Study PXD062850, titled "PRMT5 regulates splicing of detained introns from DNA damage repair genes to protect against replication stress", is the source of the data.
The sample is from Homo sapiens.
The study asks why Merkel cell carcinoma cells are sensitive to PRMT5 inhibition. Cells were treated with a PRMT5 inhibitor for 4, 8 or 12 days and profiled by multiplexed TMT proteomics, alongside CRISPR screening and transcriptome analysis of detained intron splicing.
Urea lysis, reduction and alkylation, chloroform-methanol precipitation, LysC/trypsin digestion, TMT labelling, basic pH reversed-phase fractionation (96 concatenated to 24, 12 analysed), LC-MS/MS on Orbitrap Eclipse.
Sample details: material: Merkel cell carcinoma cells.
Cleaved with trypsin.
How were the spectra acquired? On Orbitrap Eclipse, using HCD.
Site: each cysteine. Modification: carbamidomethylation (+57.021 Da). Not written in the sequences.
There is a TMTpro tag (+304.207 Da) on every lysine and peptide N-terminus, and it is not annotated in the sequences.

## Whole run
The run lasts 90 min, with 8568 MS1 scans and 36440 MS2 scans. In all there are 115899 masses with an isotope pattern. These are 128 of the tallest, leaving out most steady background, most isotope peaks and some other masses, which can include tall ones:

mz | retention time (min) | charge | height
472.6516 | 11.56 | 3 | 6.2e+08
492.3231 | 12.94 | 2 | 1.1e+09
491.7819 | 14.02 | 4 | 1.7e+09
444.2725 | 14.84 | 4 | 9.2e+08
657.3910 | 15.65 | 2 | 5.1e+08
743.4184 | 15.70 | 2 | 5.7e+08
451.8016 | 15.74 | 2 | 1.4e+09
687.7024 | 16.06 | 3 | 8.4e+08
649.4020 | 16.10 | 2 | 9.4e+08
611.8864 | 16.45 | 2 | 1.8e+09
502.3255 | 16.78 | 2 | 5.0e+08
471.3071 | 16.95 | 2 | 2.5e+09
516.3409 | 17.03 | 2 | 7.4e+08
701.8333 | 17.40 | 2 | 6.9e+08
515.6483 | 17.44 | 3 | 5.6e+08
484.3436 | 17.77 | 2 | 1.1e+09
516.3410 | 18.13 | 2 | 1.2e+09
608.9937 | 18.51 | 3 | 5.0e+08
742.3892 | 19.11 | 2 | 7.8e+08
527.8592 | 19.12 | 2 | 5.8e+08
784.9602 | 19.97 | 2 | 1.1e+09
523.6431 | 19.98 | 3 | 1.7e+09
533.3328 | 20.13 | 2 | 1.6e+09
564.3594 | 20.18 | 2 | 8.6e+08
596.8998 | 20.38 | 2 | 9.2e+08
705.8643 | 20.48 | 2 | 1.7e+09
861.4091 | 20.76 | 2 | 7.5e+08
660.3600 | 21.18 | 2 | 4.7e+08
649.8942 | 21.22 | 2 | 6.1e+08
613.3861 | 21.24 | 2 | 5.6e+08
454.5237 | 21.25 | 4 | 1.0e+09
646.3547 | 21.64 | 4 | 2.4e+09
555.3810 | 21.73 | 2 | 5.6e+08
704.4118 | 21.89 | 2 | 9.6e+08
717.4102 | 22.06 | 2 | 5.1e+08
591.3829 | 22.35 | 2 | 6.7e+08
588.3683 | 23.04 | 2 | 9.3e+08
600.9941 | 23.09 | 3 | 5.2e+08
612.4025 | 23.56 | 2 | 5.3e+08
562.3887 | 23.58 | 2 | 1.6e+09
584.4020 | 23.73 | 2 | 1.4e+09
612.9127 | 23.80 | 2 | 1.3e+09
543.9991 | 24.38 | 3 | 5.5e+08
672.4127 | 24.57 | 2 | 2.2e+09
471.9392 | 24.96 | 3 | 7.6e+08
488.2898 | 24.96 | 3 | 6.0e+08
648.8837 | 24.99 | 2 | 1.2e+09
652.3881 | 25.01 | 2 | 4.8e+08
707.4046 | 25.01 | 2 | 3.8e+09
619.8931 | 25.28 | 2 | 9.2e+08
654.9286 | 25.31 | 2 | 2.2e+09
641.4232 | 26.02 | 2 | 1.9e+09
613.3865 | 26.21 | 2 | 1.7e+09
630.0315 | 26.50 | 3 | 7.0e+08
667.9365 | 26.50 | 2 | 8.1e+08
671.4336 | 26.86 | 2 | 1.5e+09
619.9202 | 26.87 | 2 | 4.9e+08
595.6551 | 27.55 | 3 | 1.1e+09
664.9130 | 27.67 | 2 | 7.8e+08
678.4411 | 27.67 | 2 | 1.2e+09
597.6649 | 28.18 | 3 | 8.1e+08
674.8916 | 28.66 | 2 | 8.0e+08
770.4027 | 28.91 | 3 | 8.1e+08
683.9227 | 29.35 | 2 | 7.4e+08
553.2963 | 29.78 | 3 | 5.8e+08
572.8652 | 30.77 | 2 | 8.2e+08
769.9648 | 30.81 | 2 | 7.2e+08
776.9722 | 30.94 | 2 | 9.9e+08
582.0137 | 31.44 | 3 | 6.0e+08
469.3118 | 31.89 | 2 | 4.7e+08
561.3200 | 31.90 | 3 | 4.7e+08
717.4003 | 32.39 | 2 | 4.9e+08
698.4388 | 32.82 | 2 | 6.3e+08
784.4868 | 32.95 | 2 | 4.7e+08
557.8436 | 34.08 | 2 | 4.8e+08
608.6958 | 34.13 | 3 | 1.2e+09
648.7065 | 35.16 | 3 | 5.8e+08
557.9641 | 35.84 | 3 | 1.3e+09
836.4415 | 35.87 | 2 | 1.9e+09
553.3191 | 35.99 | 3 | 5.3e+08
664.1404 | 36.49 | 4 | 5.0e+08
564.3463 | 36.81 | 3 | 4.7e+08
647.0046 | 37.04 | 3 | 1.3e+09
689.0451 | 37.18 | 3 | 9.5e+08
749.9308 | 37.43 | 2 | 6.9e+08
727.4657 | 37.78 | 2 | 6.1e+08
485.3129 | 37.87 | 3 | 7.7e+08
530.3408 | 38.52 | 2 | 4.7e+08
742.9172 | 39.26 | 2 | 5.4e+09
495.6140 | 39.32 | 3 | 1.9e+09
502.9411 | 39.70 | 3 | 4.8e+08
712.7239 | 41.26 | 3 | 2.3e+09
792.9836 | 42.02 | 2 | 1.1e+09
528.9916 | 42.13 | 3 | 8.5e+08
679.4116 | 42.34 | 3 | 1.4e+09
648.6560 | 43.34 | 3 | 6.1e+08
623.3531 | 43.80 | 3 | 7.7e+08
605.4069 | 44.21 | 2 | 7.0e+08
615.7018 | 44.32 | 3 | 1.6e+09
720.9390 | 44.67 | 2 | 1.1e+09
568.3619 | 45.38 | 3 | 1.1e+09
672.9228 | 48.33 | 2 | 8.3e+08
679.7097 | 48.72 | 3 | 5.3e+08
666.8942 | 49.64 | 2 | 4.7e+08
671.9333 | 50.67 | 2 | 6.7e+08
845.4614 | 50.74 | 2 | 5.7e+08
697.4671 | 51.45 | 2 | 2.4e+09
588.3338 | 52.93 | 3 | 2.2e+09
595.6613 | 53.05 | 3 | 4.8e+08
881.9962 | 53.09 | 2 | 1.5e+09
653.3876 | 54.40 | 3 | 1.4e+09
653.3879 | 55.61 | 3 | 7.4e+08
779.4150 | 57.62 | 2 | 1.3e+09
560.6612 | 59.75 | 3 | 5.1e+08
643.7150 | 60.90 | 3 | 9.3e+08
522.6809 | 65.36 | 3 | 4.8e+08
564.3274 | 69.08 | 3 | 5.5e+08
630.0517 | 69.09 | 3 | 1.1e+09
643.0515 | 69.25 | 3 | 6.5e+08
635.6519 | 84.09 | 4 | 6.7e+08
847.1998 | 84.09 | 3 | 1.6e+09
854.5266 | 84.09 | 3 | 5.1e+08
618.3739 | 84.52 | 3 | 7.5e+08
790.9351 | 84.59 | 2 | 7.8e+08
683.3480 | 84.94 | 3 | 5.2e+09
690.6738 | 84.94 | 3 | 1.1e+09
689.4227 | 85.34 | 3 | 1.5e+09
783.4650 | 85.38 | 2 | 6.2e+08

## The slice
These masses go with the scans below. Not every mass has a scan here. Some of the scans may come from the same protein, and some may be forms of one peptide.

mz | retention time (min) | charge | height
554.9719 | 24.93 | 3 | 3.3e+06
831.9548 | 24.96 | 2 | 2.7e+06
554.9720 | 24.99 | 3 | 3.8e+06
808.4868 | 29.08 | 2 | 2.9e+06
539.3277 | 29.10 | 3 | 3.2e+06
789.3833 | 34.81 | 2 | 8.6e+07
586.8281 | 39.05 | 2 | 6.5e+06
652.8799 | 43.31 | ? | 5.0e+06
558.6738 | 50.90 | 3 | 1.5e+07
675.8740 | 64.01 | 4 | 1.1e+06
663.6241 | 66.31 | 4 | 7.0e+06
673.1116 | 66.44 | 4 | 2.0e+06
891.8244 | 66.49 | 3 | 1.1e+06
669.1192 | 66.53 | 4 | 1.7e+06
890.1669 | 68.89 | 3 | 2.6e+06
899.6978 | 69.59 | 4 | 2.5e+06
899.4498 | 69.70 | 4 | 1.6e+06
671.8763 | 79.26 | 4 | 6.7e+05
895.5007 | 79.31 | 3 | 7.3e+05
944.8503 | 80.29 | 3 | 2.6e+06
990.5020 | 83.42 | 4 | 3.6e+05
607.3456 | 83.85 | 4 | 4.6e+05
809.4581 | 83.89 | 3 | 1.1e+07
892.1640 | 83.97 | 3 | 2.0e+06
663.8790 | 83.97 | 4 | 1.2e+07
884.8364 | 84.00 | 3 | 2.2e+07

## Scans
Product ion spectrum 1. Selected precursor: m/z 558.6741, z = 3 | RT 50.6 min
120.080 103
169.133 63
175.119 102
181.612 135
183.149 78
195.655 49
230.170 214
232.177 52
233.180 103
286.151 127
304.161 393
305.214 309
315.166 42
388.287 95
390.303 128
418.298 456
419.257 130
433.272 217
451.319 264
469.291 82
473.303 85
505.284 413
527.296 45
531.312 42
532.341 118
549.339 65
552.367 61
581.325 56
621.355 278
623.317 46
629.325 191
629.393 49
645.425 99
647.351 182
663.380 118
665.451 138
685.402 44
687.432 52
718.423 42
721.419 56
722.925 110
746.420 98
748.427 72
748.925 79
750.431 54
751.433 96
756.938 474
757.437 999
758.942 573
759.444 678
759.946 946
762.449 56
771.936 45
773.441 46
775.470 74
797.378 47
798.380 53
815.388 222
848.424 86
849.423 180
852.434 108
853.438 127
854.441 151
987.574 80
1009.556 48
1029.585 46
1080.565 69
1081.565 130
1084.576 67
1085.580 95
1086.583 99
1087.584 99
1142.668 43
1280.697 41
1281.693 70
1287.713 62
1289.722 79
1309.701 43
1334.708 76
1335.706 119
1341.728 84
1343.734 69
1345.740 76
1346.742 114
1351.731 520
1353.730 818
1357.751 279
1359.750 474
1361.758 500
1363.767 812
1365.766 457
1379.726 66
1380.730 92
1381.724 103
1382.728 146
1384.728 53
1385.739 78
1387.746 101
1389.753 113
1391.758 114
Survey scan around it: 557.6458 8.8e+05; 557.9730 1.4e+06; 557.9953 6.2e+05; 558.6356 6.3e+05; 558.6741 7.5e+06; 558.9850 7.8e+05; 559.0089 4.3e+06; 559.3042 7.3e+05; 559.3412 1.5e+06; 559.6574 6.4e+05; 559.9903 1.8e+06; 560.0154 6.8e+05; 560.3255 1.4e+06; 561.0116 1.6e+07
Marked peaks:
451.319,y1 +K
552.367,y2 +T
665.451,y3 +L
1029.585,y6 +QVD[+21.9819]
1142.668,y7 +L
419.257,b1 +N
532.341,b2 +L
645.425,b3 +L
1009.556,b6 +QVD[+21.9819]
305.214,intact tag
Candidate peptides: {"NLLQVDLTK with a sodium ion in place of a proton (+21.982 Da); the site is not settled": 0.40}
From: cAMP-dependent protein kinase catalytic subunit beta (PRKACB, P22694) (or a close relative), if the peptide is right

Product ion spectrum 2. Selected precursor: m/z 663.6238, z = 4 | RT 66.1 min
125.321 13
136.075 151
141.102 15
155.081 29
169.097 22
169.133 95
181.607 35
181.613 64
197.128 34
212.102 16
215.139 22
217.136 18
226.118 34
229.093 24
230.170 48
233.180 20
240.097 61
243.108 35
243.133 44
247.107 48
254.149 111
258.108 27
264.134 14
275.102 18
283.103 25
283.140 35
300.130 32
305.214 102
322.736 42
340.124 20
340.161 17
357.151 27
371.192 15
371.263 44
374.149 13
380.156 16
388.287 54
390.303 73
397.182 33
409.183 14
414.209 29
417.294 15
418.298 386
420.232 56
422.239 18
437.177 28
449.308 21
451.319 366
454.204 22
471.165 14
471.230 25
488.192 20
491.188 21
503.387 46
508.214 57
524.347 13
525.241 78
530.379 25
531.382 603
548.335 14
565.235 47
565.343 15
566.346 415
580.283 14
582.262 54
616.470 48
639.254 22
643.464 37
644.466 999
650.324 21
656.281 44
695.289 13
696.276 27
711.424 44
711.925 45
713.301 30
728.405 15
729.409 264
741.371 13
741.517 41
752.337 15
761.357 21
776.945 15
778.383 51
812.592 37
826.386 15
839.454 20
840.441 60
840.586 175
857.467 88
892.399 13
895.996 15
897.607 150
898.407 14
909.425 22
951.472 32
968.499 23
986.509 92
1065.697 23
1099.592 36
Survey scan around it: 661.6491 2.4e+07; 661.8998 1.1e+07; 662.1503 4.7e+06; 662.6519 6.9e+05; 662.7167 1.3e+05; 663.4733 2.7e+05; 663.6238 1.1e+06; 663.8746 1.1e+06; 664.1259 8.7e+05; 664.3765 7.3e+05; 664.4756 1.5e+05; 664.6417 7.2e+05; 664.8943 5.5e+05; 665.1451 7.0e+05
Marked peaks:
451.319,y1 +K
566.346,y2 +D
729.409,y3 +Y
857.467,y4 +Q
986.509,y5 +E
1099.592,y6 +L
418.298,b1 +L
531.382,b2 +I
644.466,b3 +L
741.517,b4 +P
840.586,b5 +V
897.607,b6 +G
1065.697,b8 +PA
548.335,y2-H2O
839.454,y4-H2O
840.441,y4-NH3
420.232,y4-H2O^2
968.499,y5-H2O
390.303,a1
503.387,a2
616.470,a3
812.592,a5
141.102,int(PA-CO)
155.081,int(GP)
169.097,int(PA)
169.133,int(PV-CO)
197.128,int(PV)
215.139,int(LE-CO)
226.118,int(GPA)
229.093,int(GGN)
240.097,int(EQ-H2O)
243.108,int(NQ)
243.133,int(LE)
254.149,int(PVG)
258.108,int(EQ)
283.140,int(GPAG)
300.130,int(GNQ)
357.151,int(GGNQ)
371.192,int(LEQ)
374.149,int(NQM)
397.182,int(PAGGN)
422.239,int(PVGPA)
525.241,int(PAGGNQ)
136.075,imm. Y
305.214,intact tag
Candidate peptides: {"LILPVGPAGGNQMLEQYDK": 0.99}
From: Protein-L-isoaspartate(D-aspartate) O-methyltransferase (PCMT1, P22061)

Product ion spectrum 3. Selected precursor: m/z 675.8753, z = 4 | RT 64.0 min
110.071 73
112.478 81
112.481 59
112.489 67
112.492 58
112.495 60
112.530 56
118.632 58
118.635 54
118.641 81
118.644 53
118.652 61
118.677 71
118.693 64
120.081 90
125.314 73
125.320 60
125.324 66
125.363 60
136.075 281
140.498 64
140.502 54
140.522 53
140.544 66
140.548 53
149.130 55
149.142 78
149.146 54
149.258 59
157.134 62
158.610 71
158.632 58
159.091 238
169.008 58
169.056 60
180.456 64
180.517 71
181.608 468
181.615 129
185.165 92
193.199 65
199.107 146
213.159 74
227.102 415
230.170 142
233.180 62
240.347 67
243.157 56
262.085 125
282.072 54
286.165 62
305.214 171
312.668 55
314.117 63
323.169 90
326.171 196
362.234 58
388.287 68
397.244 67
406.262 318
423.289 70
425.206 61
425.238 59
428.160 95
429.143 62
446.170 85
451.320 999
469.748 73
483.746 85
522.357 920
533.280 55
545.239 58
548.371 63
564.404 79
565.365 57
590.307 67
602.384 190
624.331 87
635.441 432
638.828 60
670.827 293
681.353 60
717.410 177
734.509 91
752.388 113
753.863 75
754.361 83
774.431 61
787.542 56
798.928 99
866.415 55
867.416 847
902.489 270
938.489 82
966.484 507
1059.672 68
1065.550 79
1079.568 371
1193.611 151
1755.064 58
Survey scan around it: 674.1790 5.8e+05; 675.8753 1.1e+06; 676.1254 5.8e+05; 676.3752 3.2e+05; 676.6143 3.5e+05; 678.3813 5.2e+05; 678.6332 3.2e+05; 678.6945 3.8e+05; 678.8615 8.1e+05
Marked peaks:
451.320,y1 +K
522.357,y2 +A
635.441,y3 +L
734.509,y4 +V
1059.672,y7 +PEV
406.262,b1 +T
624.331,b2 +W[+31.9898]
681.353,b3 +G
752.388,b4 +A
867.416,b5 +D
966.484,b6 +V
1079.568,b7 +I
1193.611,b8 +N
938.489,a6
326.171,int(VPE)
425.238,int(VPEV)
159.091,imm. W
305.214,intact tag
Candidate peptides: {"TW[+31.9898]GADVINM[+15.9949]TTVPEVVLAK": 0.90}
From: S-methyl-5'-thioadenosine phosphorylase (MTAP, Q13126)

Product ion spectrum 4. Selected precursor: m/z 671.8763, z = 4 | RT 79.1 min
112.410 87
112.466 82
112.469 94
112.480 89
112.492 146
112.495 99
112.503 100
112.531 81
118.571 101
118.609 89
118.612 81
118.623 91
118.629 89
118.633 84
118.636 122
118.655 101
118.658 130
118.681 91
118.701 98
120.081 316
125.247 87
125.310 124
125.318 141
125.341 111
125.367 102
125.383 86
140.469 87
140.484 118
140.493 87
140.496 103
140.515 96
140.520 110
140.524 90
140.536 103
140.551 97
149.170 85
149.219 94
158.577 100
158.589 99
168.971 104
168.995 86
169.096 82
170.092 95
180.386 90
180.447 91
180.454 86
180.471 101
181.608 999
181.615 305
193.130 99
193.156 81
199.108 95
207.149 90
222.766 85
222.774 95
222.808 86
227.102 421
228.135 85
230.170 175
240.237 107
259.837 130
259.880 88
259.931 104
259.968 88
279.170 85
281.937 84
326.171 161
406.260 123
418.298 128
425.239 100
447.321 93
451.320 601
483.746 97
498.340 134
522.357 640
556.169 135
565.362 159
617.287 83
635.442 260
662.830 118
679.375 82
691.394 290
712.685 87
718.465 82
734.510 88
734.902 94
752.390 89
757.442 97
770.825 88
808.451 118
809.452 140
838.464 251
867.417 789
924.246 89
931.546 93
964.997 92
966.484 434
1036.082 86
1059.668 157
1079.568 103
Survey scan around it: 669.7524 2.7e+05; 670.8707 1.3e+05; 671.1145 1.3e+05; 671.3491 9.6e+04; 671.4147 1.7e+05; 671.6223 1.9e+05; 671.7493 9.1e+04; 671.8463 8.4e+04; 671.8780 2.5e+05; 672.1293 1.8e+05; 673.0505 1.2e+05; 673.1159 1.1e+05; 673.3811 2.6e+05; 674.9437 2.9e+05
Relative to scan 3, this peptide measures about 16.00 Da lighter. Recurring here: that scan's b5, b6, b7, y1, y2, y3, y4 and y7.
Marked peaks:
451.320,y1 +K
522.357,y2 +A
635.442,y3 +L
734.510,y4 +V
1059.668,y7 +PEV
406.260,b1 +T
752.390,b4 +W[+31.9898]GA
867.417,b5 +D
966.484,b6 +V
1079.568,b7 +I
326.171,int(VPE)
425.239,int(VPEV)
Candidate peptides: {"TW[+31.9898]GADVINMTTVPEVVLAK": 0.85}
From: S-methyl-5'-thioadenosine phosphorylase (MTAP, Q13126)

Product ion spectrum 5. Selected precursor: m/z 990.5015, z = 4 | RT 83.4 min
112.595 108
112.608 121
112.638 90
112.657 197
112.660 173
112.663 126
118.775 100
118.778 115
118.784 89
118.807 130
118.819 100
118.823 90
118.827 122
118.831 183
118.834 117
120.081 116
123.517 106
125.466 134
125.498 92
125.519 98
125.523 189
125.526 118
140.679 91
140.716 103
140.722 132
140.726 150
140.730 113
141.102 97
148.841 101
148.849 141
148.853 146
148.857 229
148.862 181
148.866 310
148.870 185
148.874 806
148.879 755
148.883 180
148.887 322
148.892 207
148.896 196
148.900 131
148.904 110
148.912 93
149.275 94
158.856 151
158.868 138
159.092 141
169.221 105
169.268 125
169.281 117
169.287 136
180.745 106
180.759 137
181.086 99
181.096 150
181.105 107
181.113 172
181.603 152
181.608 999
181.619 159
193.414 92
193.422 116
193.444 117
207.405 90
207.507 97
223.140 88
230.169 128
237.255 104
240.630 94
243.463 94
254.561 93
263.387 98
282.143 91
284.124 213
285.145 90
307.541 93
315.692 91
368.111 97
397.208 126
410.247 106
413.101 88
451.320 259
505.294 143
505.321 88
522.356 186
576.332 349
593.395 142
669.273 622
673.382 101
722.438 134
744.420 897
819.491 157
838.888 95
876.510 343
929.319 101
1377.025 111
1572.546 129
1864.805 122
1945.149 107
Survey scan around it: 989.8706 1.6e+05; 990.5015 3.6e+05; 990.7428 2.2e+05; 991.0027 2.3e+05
Marked peaks:
451.320,y1 +K
522.356,y2 +A
593.395,y3 +A
722.438,y4 +E
819.491,y5 +P
410.247,y5^2
876.510,y6 +G
505.294,b2 +EA
576.332,b3 +A
673.382,b4 +P
744.420,b5 +A
120.081,imm. F
159.092,imm. W
Candidate peptides: {"EAAPAPPTEEDIWFDDVDPADIEAAIGPEAAK": 0.90}
From: RNA exonuclease 4 (REXO4, Q9GZR2)

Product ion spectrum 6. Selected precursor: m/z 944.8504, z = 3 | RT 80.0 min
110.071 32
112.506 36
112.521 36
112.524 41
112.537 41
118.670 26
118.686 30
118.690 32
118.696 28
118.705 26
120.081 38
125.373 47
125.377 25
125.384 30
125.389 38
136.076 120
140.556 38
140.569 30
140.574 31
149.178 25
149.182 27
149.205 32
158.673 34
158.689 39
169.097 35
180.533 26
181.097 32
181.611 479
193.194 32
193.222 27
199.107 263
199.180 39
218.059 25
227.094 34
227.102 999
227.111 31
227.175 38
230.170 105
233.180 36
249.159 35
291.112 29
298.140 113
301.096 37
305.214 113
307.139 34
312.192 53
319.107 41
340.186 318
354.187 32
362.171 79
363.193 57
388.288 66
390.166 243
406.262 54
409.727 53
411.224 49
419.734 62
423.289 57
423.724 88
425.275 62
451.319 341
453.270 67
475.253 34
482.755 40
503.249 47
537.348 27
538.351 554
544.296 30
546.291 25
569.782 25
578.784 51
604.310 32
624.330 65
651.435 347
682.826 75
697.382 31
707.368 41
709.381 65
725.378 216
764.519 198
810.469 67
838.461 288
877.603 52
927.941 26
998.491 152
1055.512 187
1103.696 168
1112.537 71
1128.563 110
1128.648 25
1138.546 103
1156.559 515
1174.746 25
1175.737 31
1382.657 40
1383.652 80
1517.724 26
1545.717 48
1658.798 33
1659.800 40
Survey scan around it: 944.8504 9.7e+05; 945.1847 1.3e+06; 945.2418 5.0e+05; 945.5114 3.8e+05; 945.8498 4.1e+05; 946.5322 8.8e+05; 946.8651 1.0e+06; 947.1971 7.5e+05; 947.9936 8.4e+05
Marked peaks:
451.319,y1 +K
538.351,y2 +S
651.435,y3 +L
764.519,y4 +I
877.603,y5 +I
1103.696,y7 +PE
406.262,b1 +T
624.330,b2 +W[+31.9898]
725.378,b3 +T
838.461,b4 +L
998.491,b5 +C
1055.512,b6 +G
1156.559,b7 +T
1382.657,b9 +PE
1545.717,b10 +Y
1658.798,b11 +L
707.368,b3-H2O
1138.546,b7-H2O
697.382,a3
810.469,a4
1128.563,a7
1517.724,a10
298.140,int(APE)
301.096,int(CGT-H2O)
319.107,int(CGT)
340.186,int(PEI)
390.166,int(PEY)
411.224,int(LAPE)
453.270,int(PEII)
503.249,int(PEYL)
136.076,imm. Y
305.214,intact tag
1659.800,b11 13C
Candidate peptides: {"TW[+31.9898]TLCGTPEYLAPEIILSK": 0.90}
From: cAMP-dependent protein kinase catalytic subunit beta (PRKACB, P22694) (or a close relative)

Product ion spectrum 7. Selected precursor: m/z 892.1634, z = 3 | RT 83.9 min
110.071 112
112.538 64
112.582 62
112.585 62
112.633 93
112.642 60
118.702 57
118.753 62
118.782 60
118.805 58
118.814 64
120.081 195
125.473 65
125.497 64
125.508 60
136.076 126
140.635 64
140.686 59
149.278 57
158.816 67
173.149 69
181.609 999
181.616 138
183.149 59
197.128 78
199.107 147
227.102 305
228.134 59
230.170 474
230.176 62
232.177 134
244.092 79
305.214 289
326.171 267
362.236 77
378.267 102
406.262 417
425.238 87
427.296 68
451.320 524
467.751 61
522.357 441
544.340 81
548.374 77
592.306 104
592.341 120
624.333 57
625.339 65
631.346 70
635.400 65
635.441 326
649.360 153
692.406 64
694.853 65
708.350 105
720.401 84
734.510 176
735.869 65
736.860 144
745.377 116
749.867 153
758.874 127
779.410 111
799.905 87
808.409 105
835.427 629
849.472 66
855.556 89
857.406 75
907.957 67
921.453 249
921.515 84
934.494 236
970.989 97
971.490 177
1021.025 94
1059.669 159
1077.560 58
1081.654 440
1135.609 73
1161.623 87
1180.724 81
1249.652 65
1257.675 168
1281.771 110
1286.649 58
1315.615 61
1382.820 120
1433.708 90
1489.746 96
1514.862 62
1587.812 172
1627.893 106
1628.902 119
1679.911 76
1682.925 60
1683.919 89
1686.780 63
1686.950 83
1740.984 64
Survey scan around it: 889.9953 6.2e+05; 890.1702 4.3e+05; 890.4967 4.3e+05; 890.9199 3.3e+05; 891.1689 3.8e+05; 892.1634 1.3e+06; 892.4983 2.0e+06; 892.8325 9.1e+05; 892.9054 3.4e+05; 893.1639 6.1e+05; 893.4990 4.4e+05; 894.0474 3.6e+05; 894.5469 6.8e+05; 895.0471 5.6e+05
Against scan 4, the neutral mass is about 10.01 Da lighter. Recurring here: scan 4's b1, y1, y2, y3 and y4.
Marked peaks:
451.320,y1 +K
522.357,y2 +A
635.441,y3 +L
734.510,y4 +V
1081.654,y7 +PE[+21.9819]V
1180.724,y8 +V
1281.771,y9 +T
1382.820,y10 +T
1627.893,y12 +NM
1740.984,y13 +I
406.262,b1 +T
592.341,b2 +W
649.360,b3 +G
720.401,b4 +A
835.427,b5 +D
934.494,b6 +V
1161.623,b8 +IN
631.346,b3-H2O
378.267,a1
692.406,a4
244.092,int(GAD)
305.214,intact tag
1628.902,y12 13C
Candidate peptides: {"TWGADVINMTTVPEVVLAK, carrying a sodium ion in place of a proton (+21.982 Da) at an undetermined site": 0.90}
From: S-methyl-5'-thioadenosine phosphorylase (MTAP, Q13126)

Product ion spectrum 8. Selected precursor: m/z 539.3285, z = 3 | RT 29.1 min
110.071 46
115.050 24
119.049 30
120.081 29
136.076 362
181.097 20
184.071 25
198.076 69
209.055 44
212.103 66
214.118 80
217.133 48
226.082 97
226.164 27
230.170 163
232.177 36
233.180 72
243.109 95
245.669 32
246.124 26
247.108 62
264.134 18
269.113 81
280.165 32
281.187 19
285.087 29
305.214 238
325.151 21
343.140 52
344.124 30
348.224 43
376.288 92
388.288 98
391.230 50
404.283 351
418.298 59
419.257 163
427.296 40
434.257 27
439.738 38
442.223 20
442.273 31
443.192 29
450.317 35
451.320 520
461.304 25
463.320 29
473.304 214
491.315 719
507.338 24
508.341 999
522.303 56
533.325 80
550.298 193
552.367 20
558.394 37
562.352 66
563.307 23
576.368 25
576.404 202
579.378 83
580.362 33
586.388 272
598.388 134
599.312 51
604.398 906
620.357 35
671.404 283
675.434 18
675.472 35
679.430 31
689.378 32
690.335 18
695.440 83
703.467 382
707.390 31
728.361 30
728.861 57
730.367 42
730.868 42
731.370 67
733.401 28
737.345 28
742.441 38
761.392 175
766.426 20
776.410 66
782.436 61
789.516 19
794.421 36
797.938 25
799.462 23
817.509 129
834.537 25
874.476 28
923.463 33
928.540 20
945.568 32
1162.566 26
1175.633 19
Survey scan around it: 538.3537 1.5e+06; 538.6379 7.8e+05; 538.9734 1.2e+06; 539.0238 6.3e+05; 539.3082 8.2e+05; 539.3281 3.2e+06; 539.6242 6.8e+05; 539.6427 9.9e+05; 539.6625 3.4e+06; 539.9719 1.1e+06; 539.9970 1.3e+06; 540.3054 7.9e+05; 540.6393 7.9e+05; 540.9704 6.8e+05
Marked peaks:
451.320,y1 +K
226.164,y1^2
508.341,y2 +G
671.404,y3 +Y
799.462,y4 +Q
404.283,b1 +V
491.315,b2 +S
604.398,b3 +I
703.467,b4 +V
817.509,b5 +N
945.568,b6 +Q
782.436,y4-NH3
473.304,b2-H2O
586.388,b3-H2O
928.540,b6-NH3
376.288,a1
463.320,a2
576.404,a3
675.472,a4
789.516,a5
533.325,prec-H2O^3
214.118,int(VN)
243.109,int(NQ)
136.076,imm. Y
305.214,intact tag
Candidate peptides: {"VSIVNQYGK": 0.99}
From: RNA exonuclease 4 (REXO4, Q9GZR2)

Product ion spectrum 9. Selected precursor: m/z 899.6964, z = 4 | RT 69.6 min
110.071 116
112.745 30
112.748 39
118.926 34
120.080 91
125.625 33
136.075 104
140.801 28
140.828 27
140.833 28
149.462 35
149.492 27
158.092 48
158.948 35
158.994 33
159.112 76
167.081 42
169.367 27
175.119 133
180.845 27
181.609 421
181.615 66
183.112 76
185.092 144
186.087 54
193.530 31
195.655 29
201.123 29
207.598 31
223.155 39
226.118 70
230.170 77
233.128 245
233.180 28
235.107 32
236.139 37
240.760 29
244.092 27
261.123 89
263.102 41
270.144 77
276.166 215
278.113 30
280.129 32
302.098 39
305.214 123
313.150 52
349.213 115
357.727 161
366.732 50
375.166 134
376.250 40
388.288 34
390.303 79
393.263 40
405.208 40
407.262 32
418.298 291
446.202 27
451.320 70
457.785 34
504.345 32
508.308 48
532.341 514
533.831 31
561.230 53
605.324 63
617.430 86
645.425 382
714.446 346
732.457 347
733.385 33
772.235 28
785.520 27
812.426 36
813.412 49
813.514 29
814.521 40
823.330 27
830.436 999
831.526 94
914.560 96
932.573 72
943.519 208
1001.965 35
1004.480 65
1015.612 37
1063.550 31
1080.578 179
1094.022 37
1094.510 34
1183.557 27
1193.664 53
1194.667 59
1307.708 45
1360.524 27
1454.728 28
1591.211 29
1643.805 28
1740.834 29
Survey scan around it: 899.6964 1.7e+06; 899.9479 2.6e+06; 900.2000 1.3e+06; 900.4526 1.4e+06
Marked peaks:
175.119,y1 +R
276.166,y2 +T
405.208,y3 +E
605.324,y5 +SL
733.385,y6 +Q
830.436,y7 +P
943.519,y8 +L
1080.578,y9 +H
1193.664,y10 +L
1307.708,y11 +N
1094.510,y19^2
418.298,b1 +L
532.341,b2 +N
645.425,b3 +L
732.457,b4 +S
831.526,b5 +V
932.573,b6 +T
158.092,y1-NH3
812.426,y7-H2O
813.412,y7-NH3
1063.550,y9-NH3
714.446,b4-H2O
813.514,b5-H2O
914.560,b6-H2O
1015.612,b7-H2O
390.303,a1
504.345,a2
617.430,a3
183.112,int(LS-H2O)
201.123,int(LS)
226.118,int(PQ)
233.128,int(PY-CO)
235.107,int(DF-CO)
261.123,int(PY)
263.102,int(DF)
302.098,int(N[+0.9840]AD)
313.150,int(PQS)
110.071,imm. H
120.080,imm. F
136.075,imm. Y
305.214,intact tag
1194.667,y10 13C
Candidate peptides: {"LNLSVTTPYN[+0.9840]ADFDGDEMNLHLPQSLETR": 0.45, "LNLSVTTPYNADFDGDEMNLHLPQSLETR at M+1": 0.30, "LNLSVTTPYNADFDGDEMN[+0.9840]LHLPQSLETR": 0.15}
Either deamidation, or the instrument picked a heavier isotope.
From: DNA-directed RNA polymerase II subunit RPB1 (POLR2A, P24928)

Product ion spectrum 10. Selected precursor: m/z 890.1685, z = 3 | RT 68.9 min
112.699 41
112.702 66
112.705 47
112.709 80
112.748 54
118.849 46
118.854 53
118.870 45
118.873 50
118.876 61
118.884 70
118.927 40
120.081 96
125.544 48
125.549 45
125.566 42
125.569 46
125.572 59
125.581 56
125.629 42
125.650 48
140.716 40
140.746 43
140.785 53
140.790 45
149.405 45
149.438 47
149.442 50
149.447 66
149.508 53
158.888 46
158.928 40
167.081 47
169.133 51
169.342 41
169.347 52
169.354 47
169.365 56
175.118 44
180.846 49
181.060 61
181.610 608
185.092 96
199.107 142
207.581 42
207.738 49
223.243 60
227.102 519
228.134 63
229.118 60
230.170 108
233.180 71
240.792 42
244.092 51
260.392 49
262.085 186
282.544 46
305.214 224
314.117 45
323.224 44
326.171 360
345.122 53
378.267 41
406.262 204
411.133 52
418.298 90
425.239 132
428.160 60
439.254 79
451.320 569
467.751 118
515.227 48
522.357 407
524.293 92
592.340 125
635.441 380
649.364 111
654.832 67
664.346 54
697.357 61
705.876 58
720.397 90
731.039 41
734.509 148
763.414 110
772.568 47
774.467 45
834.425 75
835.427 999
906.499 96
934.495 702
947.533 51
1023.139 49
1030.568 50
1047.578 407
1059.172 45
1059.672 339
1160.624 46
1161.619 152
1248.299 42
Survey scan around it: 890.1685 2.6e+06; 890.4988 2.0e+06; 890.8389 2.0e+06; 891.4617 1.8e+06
Relative to scan 3, this peptide measures about 31.99 Da lighter. The peaks in common include that scan's b1, y1, y2, y3, y4 and y7. Shifted by that mass: scan 3's b2 to 592.340, b3 to 649.364, b4 to 720.397, b5 to 835.427, b6 to 934.495.
Marked peaks:
451.320,y1 +K
522.357,y2 +A
635.441,y3 +L
734.509,y4 +V
1059.672,y7 +PEV
406.262,b1 +T
592.340,b2 +W
649.364,b3 +G
720.397,b4 +A
835.427,b5 +D
934.495,b6 +V
1047.578,b7 +I
1161.619,b8 +N
1030.568,y17-NH3^2
378.267,a1
906.499,a6
199.107,int(PE-CO)
227.102,int(PE)
228.134,int(IN)
229.118,int(EV)
244.092,int(GAD)
262.085,int(NM[+15.9949])
326.171,int(VPE)
425.239,int(VPEV)
305.214,intact tag
Candidate peptides: {"TWGADVINM[+15.9949]TTVPEVVLAK": 0.99}
From: S-methyl-5'-thioadenosine phosphorylase (MTAP, Q13126)

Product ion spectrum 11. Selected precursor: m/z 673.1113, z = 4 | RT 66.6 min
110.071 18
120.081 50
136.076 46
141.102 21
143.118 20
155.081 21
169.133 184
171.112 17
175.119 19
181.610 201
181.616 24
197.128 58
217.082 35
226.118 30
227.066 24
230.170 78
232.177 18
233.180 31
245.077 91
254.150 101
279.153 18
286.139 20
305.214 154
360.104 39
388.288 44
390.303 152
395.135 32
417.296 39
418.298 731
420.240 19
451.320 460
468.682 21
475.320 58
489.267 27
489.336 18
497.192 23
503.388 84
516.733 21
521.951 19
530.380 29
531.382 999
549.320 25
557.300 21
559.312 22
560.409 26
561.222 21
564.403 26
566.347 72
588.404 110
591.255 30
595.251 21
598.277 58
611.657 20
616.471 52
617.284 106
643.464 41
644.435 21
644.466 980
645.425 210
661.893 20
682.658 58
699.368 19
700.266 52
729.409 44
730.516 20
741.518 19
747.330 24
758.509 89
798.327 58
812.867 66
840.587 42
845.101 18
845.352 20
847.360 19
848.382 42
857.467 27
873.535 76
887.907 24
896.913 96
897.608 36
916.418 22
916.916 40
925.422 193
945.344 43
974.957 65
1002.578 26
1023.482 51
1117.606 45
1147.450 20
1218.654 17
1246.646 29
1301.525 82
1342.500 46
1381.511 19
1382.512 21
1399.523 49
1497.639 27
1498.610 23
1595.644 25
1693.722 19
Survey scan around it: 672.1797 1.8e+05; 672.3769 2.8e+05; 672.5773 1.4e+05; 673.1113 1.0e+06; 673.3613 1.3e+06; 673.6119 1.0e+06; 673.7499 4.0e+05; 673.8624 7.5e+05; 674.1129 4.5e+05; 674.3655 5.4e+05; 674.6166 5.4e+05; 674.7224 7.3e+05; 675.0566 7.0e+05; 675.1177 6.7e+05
Against scan 2, this peptide measures about 37.95 Da heavier. Recurring here: that scan's b3, b4, b5, b6, y1, y2, y3 and y4.
Marked peaks:
451.320,y1 +K
566.347,y2 +D
729.409,y3 +Y
857.467,y4 +Q
812.867,y11^2
848.382,y12^2 +A
896.913,y13^2 +P
925.422,y14^2 +G
974.957,y15^2 +V
1023.482,y16^2 +P
418.298,b1 +L
531.382,b2 +I
644.466,b3 +L
741.518,b4 +P
840.587,b5 +V
897.608,b6 +G
549.320,y2-NH3
747.330,y9-NH3^2
887.907,y13-H2O^2
916.418,y14-H2O^2
916.916,y14-NH3^2
390.303,a1
503.388,a2
616.471,a3
155.081,int(GP)
169.133,int(PV-CO)
197.128,int(PV)
226.118,int(GPA)
254.150,int(PVG)
136.076,imm. Y
305.214,intact tag
Candidate peptides: {"LILPVGPAGGNQMLEQYDK, carrying a calcium ion in place of two protons (+37.947 Da) at an undetermined site": 0.90}
From: Protein-L-isoaspartate(D-aspartate) O-methyltransferase (PCMT1, P22061)

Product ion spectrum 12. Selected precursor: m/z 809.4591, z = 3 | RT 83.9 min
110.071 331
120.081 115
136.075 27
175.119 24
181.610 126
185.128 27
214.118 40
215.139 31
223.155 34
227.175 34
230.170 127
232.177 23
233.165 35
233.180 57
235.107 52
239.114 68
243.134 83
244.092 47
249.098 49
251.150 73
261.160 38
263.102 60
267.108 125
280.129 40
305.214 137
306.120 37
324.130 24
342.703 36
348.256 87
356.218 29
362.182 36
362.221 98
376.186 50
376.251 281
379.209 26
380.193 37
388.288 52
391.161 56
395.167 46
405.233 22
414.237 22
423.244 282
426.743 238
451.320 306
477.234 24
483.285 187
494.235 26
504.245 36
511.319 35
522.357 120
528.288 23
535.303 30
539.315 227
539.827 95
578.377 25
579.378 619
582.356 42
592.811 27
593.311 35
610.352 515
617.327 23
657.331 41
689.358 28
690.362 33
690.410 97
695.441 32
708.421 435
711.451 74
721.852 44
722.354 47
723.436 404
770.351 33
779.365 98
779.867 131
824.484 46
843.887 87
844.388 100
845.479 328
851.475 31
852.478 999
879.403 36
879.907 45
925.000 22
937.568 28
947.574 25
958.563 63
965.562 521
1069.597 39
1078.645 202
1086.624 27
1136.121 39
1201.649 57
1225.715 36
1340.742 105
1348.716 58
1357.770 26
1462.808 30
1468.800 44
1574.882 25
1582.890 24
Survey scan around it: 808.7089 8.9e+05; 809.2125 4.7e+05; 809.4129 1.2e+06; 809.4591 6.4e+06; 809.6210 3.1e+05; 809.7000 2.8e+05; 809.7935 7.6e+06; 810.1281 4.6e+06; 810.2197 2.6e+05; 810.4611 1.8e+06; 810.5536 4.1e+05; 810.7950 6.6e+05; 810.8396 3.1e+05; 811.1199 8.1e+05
Marked peaks:
451.320,y1 +K
522.357,y2 +A
579.378,y3 +G
708.421,y4 +E
845.479,y5 +H
423.244,y5^2
958.563,y6 +L
1086.624,y7 +Q
1201.649,y8 +D
1348.716,y9 +F
1574.882,y11 +LL
376.251,b1 +A
539.315,b2 +Y
610.352,b3 +A
723.436,b4 +L
852.478,b5 +E
965.562,b6 +L
1078.645,b7 +L
1225.715,b8 +F
1340.742,b9 +D
1468.800,b10 +Q
690.410,y4-H2O
414.237,y5-H2O^2
1069.597,y7-NH3
535.303,y7-NH3^2
592.811,y8-NH3^2
348.256,a1
511.319,a2
582.356,a3
695.441,a4
824.484,a5
937.568,a6
185.128,int(AL)
215.139,int(LE-CO)
223.155,int(LH-CO)
227.175,int(LL)
233.165,int(LF-CO)
235.107,int(YA)
239.114,int(HE-CO)
243.134,int(LE)
244.092,int(DQ)
249.098,int(HE-H2O)
251.150,int(LH)
261.160,int(LF)
263.102,int(FD)
267.108,int(HE)
306.120,int(HEG-H2O)
324.130,int(HEG)
356.218,int(LEL)
362.182,int(LHE-H2O)
376.186,int(LFD)
379.209,int(QLH)
380.193,int(LHE)
391.161,int(FDQ)
395.167,int(HEGA)
477.234,int(YALE)
494.235,int(DQLH)
504.245,int(LFDQ)
110.071,imm. H
120.081,imm. F
136.075,imm. Y
305.214,intact tag
593.311,y8-NH3^2 13C
Candidate peptides: {"AYALELLFDQLHEGAK": 0.99}
From: Protein-L-isoaspartate(D-aspartate) O-methyltransferase (PCMT1, P22061)

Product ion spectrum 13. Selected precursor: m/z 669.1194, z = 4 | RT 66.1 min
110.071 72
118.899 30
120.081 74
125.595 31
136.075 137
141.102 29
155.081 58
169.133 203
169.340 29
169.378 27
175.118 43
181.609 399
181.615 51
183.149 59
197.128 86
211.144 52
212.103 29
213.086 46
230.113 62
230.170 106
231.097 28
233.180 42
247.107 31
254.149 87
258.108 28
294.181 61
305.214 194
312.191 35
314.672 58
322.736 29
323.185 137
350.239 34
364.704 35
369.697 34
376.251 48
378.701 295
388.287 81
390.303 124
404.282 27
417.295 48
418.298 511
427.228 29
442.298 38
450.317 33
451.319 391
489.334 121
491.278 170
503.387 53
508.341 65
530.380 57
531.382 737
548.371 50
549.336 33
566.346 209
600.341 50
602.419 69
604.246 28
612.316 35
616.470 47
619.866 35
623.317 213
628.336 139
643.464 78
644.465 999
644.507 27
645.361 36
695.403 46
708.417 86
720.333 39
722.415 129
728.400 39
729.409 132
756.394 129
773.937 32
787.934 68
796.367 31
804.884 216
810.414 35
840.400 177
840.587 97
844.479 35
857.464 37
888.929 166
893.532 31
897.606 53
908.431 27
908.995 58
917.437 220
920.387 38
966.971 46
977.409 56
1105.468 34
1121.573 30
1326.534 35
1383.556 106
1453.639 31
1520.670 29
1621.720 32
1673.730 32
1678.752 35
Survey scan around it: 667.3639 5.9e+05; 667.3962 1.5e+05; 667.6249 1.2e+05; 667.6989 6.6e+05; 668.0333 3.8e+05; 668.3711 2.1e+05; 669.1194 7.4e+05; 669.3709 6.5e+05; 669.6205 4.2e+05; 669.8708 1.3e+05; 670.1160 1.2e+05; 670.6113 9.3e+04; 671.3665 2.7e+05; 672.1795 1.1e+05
Compared with scan 2, the neutral mass is about 21.98 Da heavier. Shared peaks include that scan's b2, b3, b5, b6, y1, y2, y3 and y4. Shifted by that mass: scan 2's y6 to 1121.573.
Marked peaks:
451.319,y1 +K
566.346,y2 +D
729.409,y3 +Y
857.464,y4 +Q
1121.573,y6 +LE[+21.9819]
804.884,y11^2
840.400,y12^2 +A
888.929,y13^2 +P
917.437,y14^2 +G
966.971,y15^2 +V
418.298,b1 +L
531.382,b2 +I
644.465,b3 +L
840.587,b5 +PV
897.606,b6 +G
796.367,y11-NH3^2
908.431,y14-H2O^2
390.303,a1
503.387,a2
616.470,a3
155.081,int(GP)
169.133,int(PV-CO)
183.149,int(LP-CO)
197.128,int(PV)
211.144,int(LP)
254.149,int(PVG)
136.075,imm. Y
305.214,intact tag
Candidate peptides: {"LILPVGPAGGNQMLEQYDK, carrying a sodium ion in place of a proton (+21.982 Da) at an undetermined site": 0.90}
From: Protein-L-isoaspartate(D-aspartate) O-methyltransferase (PCMT1, P22061)

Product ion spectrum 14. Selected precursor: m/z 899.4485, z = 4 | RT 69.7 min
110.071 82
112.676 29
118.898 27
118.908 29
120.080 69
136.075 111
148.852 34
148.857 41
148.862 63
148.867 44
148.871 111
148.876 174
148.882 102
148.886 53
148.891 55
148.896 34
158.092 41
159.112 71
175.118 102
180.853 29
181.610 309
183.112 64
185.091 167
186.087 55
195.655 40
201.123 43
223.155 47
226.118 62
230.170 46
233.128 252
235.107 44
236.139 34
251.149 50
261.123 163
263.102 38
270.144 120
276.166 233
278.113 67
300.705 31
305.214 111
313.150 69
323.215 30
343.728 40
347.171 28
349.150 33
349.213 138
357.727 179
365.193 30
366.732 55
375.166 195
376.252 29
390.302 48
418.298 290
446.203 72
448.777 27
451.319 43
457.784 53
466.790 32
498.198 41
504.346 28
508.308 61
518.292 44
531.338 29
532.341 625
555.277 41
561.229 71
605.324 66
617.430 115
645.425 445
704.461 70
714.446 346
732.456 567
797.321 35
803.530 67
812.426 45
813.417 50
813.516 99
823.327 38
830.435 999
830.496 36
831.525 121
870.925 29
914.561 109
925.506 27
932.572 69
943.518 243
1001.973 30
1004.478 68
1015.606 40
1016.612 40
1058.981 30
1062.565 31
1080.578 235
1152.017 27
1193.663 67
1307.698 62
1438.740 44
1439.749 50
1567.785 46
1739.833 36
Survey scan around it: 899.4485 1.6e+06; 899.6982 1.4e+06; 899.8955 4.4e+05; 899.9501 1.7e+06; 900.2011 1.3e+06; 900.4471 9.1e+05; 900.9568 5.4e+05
Marked peaks:
175.118,y1 +R
276.166,y2 +T
518.292,y4 +LE
605.324,y5 +S
830.435,y7 +PQ
943.518,y8 +L
1080.578,y9 +H
1193.663,y10 +L
1307.698,y11 +N
1438.740,y12 +M
1567.785,y13 +E
1739.833,y15 +GD
1058.981,y18^2 +DFD
418.298,b1 +L
532.341,b2 +N
645.425,b3 +L
732.456,b4 +S
831.525,b5 +V
932.572,b6 +T
158.092,y1-NH3
812.426,y7-H2O
925.506,y8-H2O
1062.565,y9-H2O
714.446,b4-H2O
813.516,b5-H2O
914.561,b6-H2O
1015.606,b7-H2O
390.302,a1
504.346,a2
617.430,a3
704.461,a4
803.530,a5
183.112,int(LS-H2O)
186.087,int(NA)
201.123,int(LS)
223.155,int(LH-CO)
226.118,int(PQ)
233.128,int(PY-CO)
235.107,int(DF-CO)
251.149,int(LH)
261.123,int(PY)
263.102,int(DF)
278.113,int(YN)
313.150,int(PQS)
349.150,int(YNA)
365.193,int(NLH)
375.166,int(PYN)
446.203,int(PYNA)
555.277,int(PQSLE)
561.229,int(PYNAD)
110.071,imm. H
120.080,imm. F
136.075,imm. Y
305.214,intact tag
1016.612,b7-H2O 13C
1439.749,y12 13C
Candidate peptides: {"LNLSVTTPYNADFDGDEMNLHLPQSLETR": 0.99}
From: DNA-directed RNA polymerase II subunit RPB1 (POLR2A, P24928)

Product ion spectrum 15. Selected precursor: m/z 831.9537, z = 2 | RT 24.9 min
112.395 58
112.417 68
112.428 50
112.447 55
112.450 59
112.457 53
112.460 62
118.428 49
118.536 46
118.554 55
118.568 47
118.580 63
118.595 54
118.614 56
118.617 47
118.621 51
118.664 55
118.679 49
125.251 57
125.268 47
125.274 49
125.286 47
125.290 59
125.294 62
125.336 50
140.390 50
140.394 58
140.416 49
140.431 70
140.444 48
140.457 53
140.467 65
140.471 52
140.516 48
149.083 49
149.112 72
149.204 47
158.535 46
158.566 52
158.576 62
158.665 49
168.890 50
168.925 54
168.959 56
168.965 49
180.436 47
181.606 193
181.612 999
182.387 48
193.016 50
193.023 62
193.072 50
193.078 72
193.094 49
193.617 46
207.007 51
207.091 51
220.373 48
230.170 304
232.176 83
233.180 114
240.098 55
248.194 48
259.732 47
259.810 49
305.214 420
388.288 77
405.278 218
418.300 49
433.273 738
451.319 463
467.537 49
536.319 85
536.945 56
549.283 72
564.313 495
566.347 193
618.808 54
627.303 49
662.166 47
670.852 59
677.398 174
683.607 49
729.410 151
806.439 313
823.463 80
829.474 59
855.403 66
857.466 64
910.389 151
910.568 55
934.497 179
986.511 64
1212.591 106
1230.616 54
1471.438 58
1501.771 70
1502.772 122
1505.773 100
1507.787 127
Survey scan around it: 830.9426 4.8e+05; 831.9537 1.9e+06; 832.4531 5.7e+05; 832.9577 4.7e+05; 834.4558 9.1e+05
Against scan 2, this peptide measures about 988.57 Da lighter. Recurring here: that scan's y1, y2, y3, y4 and y5.
Marked peaks:
451.319,y1 +K
566.347,y2 +D
729.410,y3 +Y
857.466,y4 +Q
986.511,y5 +E
433.273,b1 +Q
564.313,b2 +M
677.398,b3 +L
806.439,b4 +E
934.497,b5 +Q
1212.591,b7 +YD
405.278,a1
536.319,a2
305.214,intact tag
Candidate peptides: {"QMLEQYDK": 0.99}
From: Protein-L-isoaspartate(D-aspartate) O-methyltransferase (PCMT1, P22061)

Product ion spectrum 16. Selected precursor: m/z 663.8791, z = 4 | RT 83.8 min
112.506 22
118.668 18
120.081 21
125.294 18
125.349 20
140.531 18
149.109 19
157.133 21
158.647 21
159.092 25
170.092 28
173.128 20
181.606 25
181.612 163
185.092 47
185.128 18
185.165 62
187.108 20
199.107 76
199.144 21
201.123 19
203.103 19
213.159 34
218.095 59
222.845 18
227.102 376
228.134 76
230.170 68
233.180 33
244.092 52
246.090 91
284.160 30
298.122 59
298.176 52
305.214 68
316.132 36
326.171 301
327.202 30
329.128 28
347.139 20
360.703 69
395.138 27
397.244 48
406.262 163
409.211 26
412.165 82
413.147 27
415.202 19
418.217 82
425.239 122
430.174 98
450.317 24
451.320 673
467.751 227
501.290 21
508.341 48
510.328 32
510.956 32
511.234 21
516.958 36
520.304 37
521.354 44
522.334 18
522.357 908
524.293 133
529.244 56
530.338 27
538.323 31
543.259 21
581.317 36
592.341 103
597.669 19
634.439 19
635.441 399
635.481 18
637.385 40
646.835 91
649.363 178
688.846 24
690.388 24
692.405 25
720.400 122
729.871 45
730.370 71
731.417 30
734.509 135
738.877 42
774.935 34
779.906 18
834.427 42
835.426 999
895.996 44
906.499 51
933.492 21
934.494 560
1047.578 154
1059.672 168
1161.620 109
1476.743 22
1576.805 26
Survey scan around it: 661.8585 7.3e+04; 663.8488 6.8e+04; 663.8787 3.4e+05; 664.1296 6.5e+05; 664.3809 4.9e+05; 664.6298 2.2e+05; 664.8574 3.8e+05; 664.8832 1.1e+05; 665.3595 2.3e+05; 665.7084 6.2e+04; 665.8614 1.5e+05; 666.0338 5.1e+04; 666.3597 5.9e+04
Compared with scan 10, the neutral mass is about 16.00 Da lighter. Recurring here: that scan's b6, b7, b8, y1, y2, y3, y4 and y7.
Marked peaks:
451.320,y1 +K
522.357,y2 +A
635.441,y3 +L
734.509,y4 +V
1059.672,y7 +PEV
530.338,y7^2
406.262,b1 +T
592.341,b2 +W
649.363,b3 +G
720.400,b4 +A
835.426,b5 +D
934.494,b6 +V
1047.578,b7 +I
1161.620,b8 +N
1476.743,b11-H2O
1576.805,b12-NH3
692.405,a4
906.499,a6
157.133,int(LA-CO)
173.128,int(TV-CO)
185.092,int(TT-H2O)
185.128,int(LA)
185.165,int(VI-CO)
199.107,int(PE-CO)
199.144,int(VV)
201.123,int(TV)
203.103,int(TT)
213.159,int(VI)
218.095,int(NM-CO)
227.102,int(PE)
228.134,int(IN)
244.092,int(GAD)
246.090,int(NM)
298.176,int(TVP)
326.171,int(VPE)
327.202,int(VIN)
329.128,int(NMT-H2O)
347.139,int(NMT)
425.239,int(VPEV)
430.174,int(WGAD)
538.323,int(PEVVL)
159.092,imm. W
305.214,intact tag
Candidate peptides: {"TWGADVINMTTVPEVVLAK": 0.99}
From: S-methyl-5'-thioadenosine phosphorylase (MTAP, Q13126)

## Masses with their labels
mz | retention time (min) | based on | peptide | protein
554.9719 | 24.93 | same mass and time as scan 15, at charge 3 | QMLEQYDK | PCMT1
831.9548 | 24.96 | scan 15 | QMLEQYDK | PCMT1
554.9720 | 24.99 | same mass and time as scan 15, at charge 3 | QMLEQYDK | PCMT1
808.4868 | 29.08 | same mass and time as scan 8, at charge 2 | VSIVNQYGK | REXO4
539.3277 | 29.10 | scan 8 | VSIVNQYGK | REXO4
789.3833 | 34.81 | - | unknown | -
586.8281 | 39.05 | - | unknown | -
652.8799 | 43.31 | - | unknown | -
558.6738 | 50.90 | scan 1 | NLLQVDLTK with a sodium ion in place of a proton (+21.982 Da) (unlocalised) (only a guess) | PRKACB (or a close relative), if the peptide is right
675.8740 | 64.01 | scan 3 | TW[+31.9898]GADVINM[+15.9949]TTVPEVVLAK | MTAP
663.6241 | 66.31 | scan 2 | LILPVGPAGGNQMLEQYDK | PCMT1
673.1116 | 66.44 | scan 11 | LILPVGPAGGNQMLEQYDK plus a calcium ion in place of two protons (+37.947 Da), site not determined | PCMT1
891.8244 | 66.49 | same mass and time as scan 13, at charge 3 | LILPVGPAGGNQMLEQYDK with a sodium ion in place of a proton (+21.982 Da); the site is not settled | PCMT1
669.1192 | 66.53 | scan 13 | LILPVGPAGGNQMLEQYDK with a sodium ion in place of a proton (+21.982 Da); the site is not settled | PCMT1
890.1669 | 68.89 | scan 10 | TWGADVINM[+15.9949]TTVPEVVLAK | MTAP
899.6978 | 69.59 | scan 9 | LNLSVTTPYN[+0.9840]ADFDGDEMNLHLPQSLETR (uncertain) | POLR2A
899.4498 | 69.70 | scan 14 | LNLSVTTPYNADFDGDEMNLHLPQSLETR | POLR2A
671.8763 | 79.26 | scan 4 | TW[+31.9898]GADVINMTTVPEVVLAK | MTAP
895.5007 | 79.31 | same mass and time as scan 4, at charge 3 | TW[+31.9898]GADVINMTTVPEVVLAK | MTAP
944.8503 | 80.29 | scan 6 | TW[+31.9898]TLCGTPEYLAPEIILSK | PRKACB (or a close relative)
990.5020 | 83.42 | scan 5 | EAAPAPPTEEDIWFDDVDPADIEAAIGPEAAK | REXO4
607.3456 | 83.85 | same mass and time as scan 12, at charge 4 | AYALELLFDQLHEGAK | PCMT1
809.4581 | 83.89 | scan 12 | AYALELLFDQLHEGAK | PCMT1
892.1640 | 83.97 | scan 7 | TWGADVINMTTVPEVVLAK, carrying a sodium ion in place of a proton (+21.982 Da) at an undetermined site | MTAP
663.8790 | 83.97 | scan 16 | TWGADVINMTTVPEVVLAK | MTAP
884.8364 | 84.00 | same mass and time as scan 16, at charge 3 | TWGADVINMTTVPEVVLAK | MTAP

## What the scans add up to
- Scans 2, 11, 12, 13 and 15: 3 peptides of Protein-L-isoaspartate(D-aspartate) O-methyltransferase (PCMT1, P22061). These scans cover residues 66-81 and 179-197 of its 227 residues.
- Scans 5 and 8: 2 peptides of RNA exonuclease 4 (REXO4, Q9GZR2). These scans cover residues 183-214 and 265-273 of its 422 residues.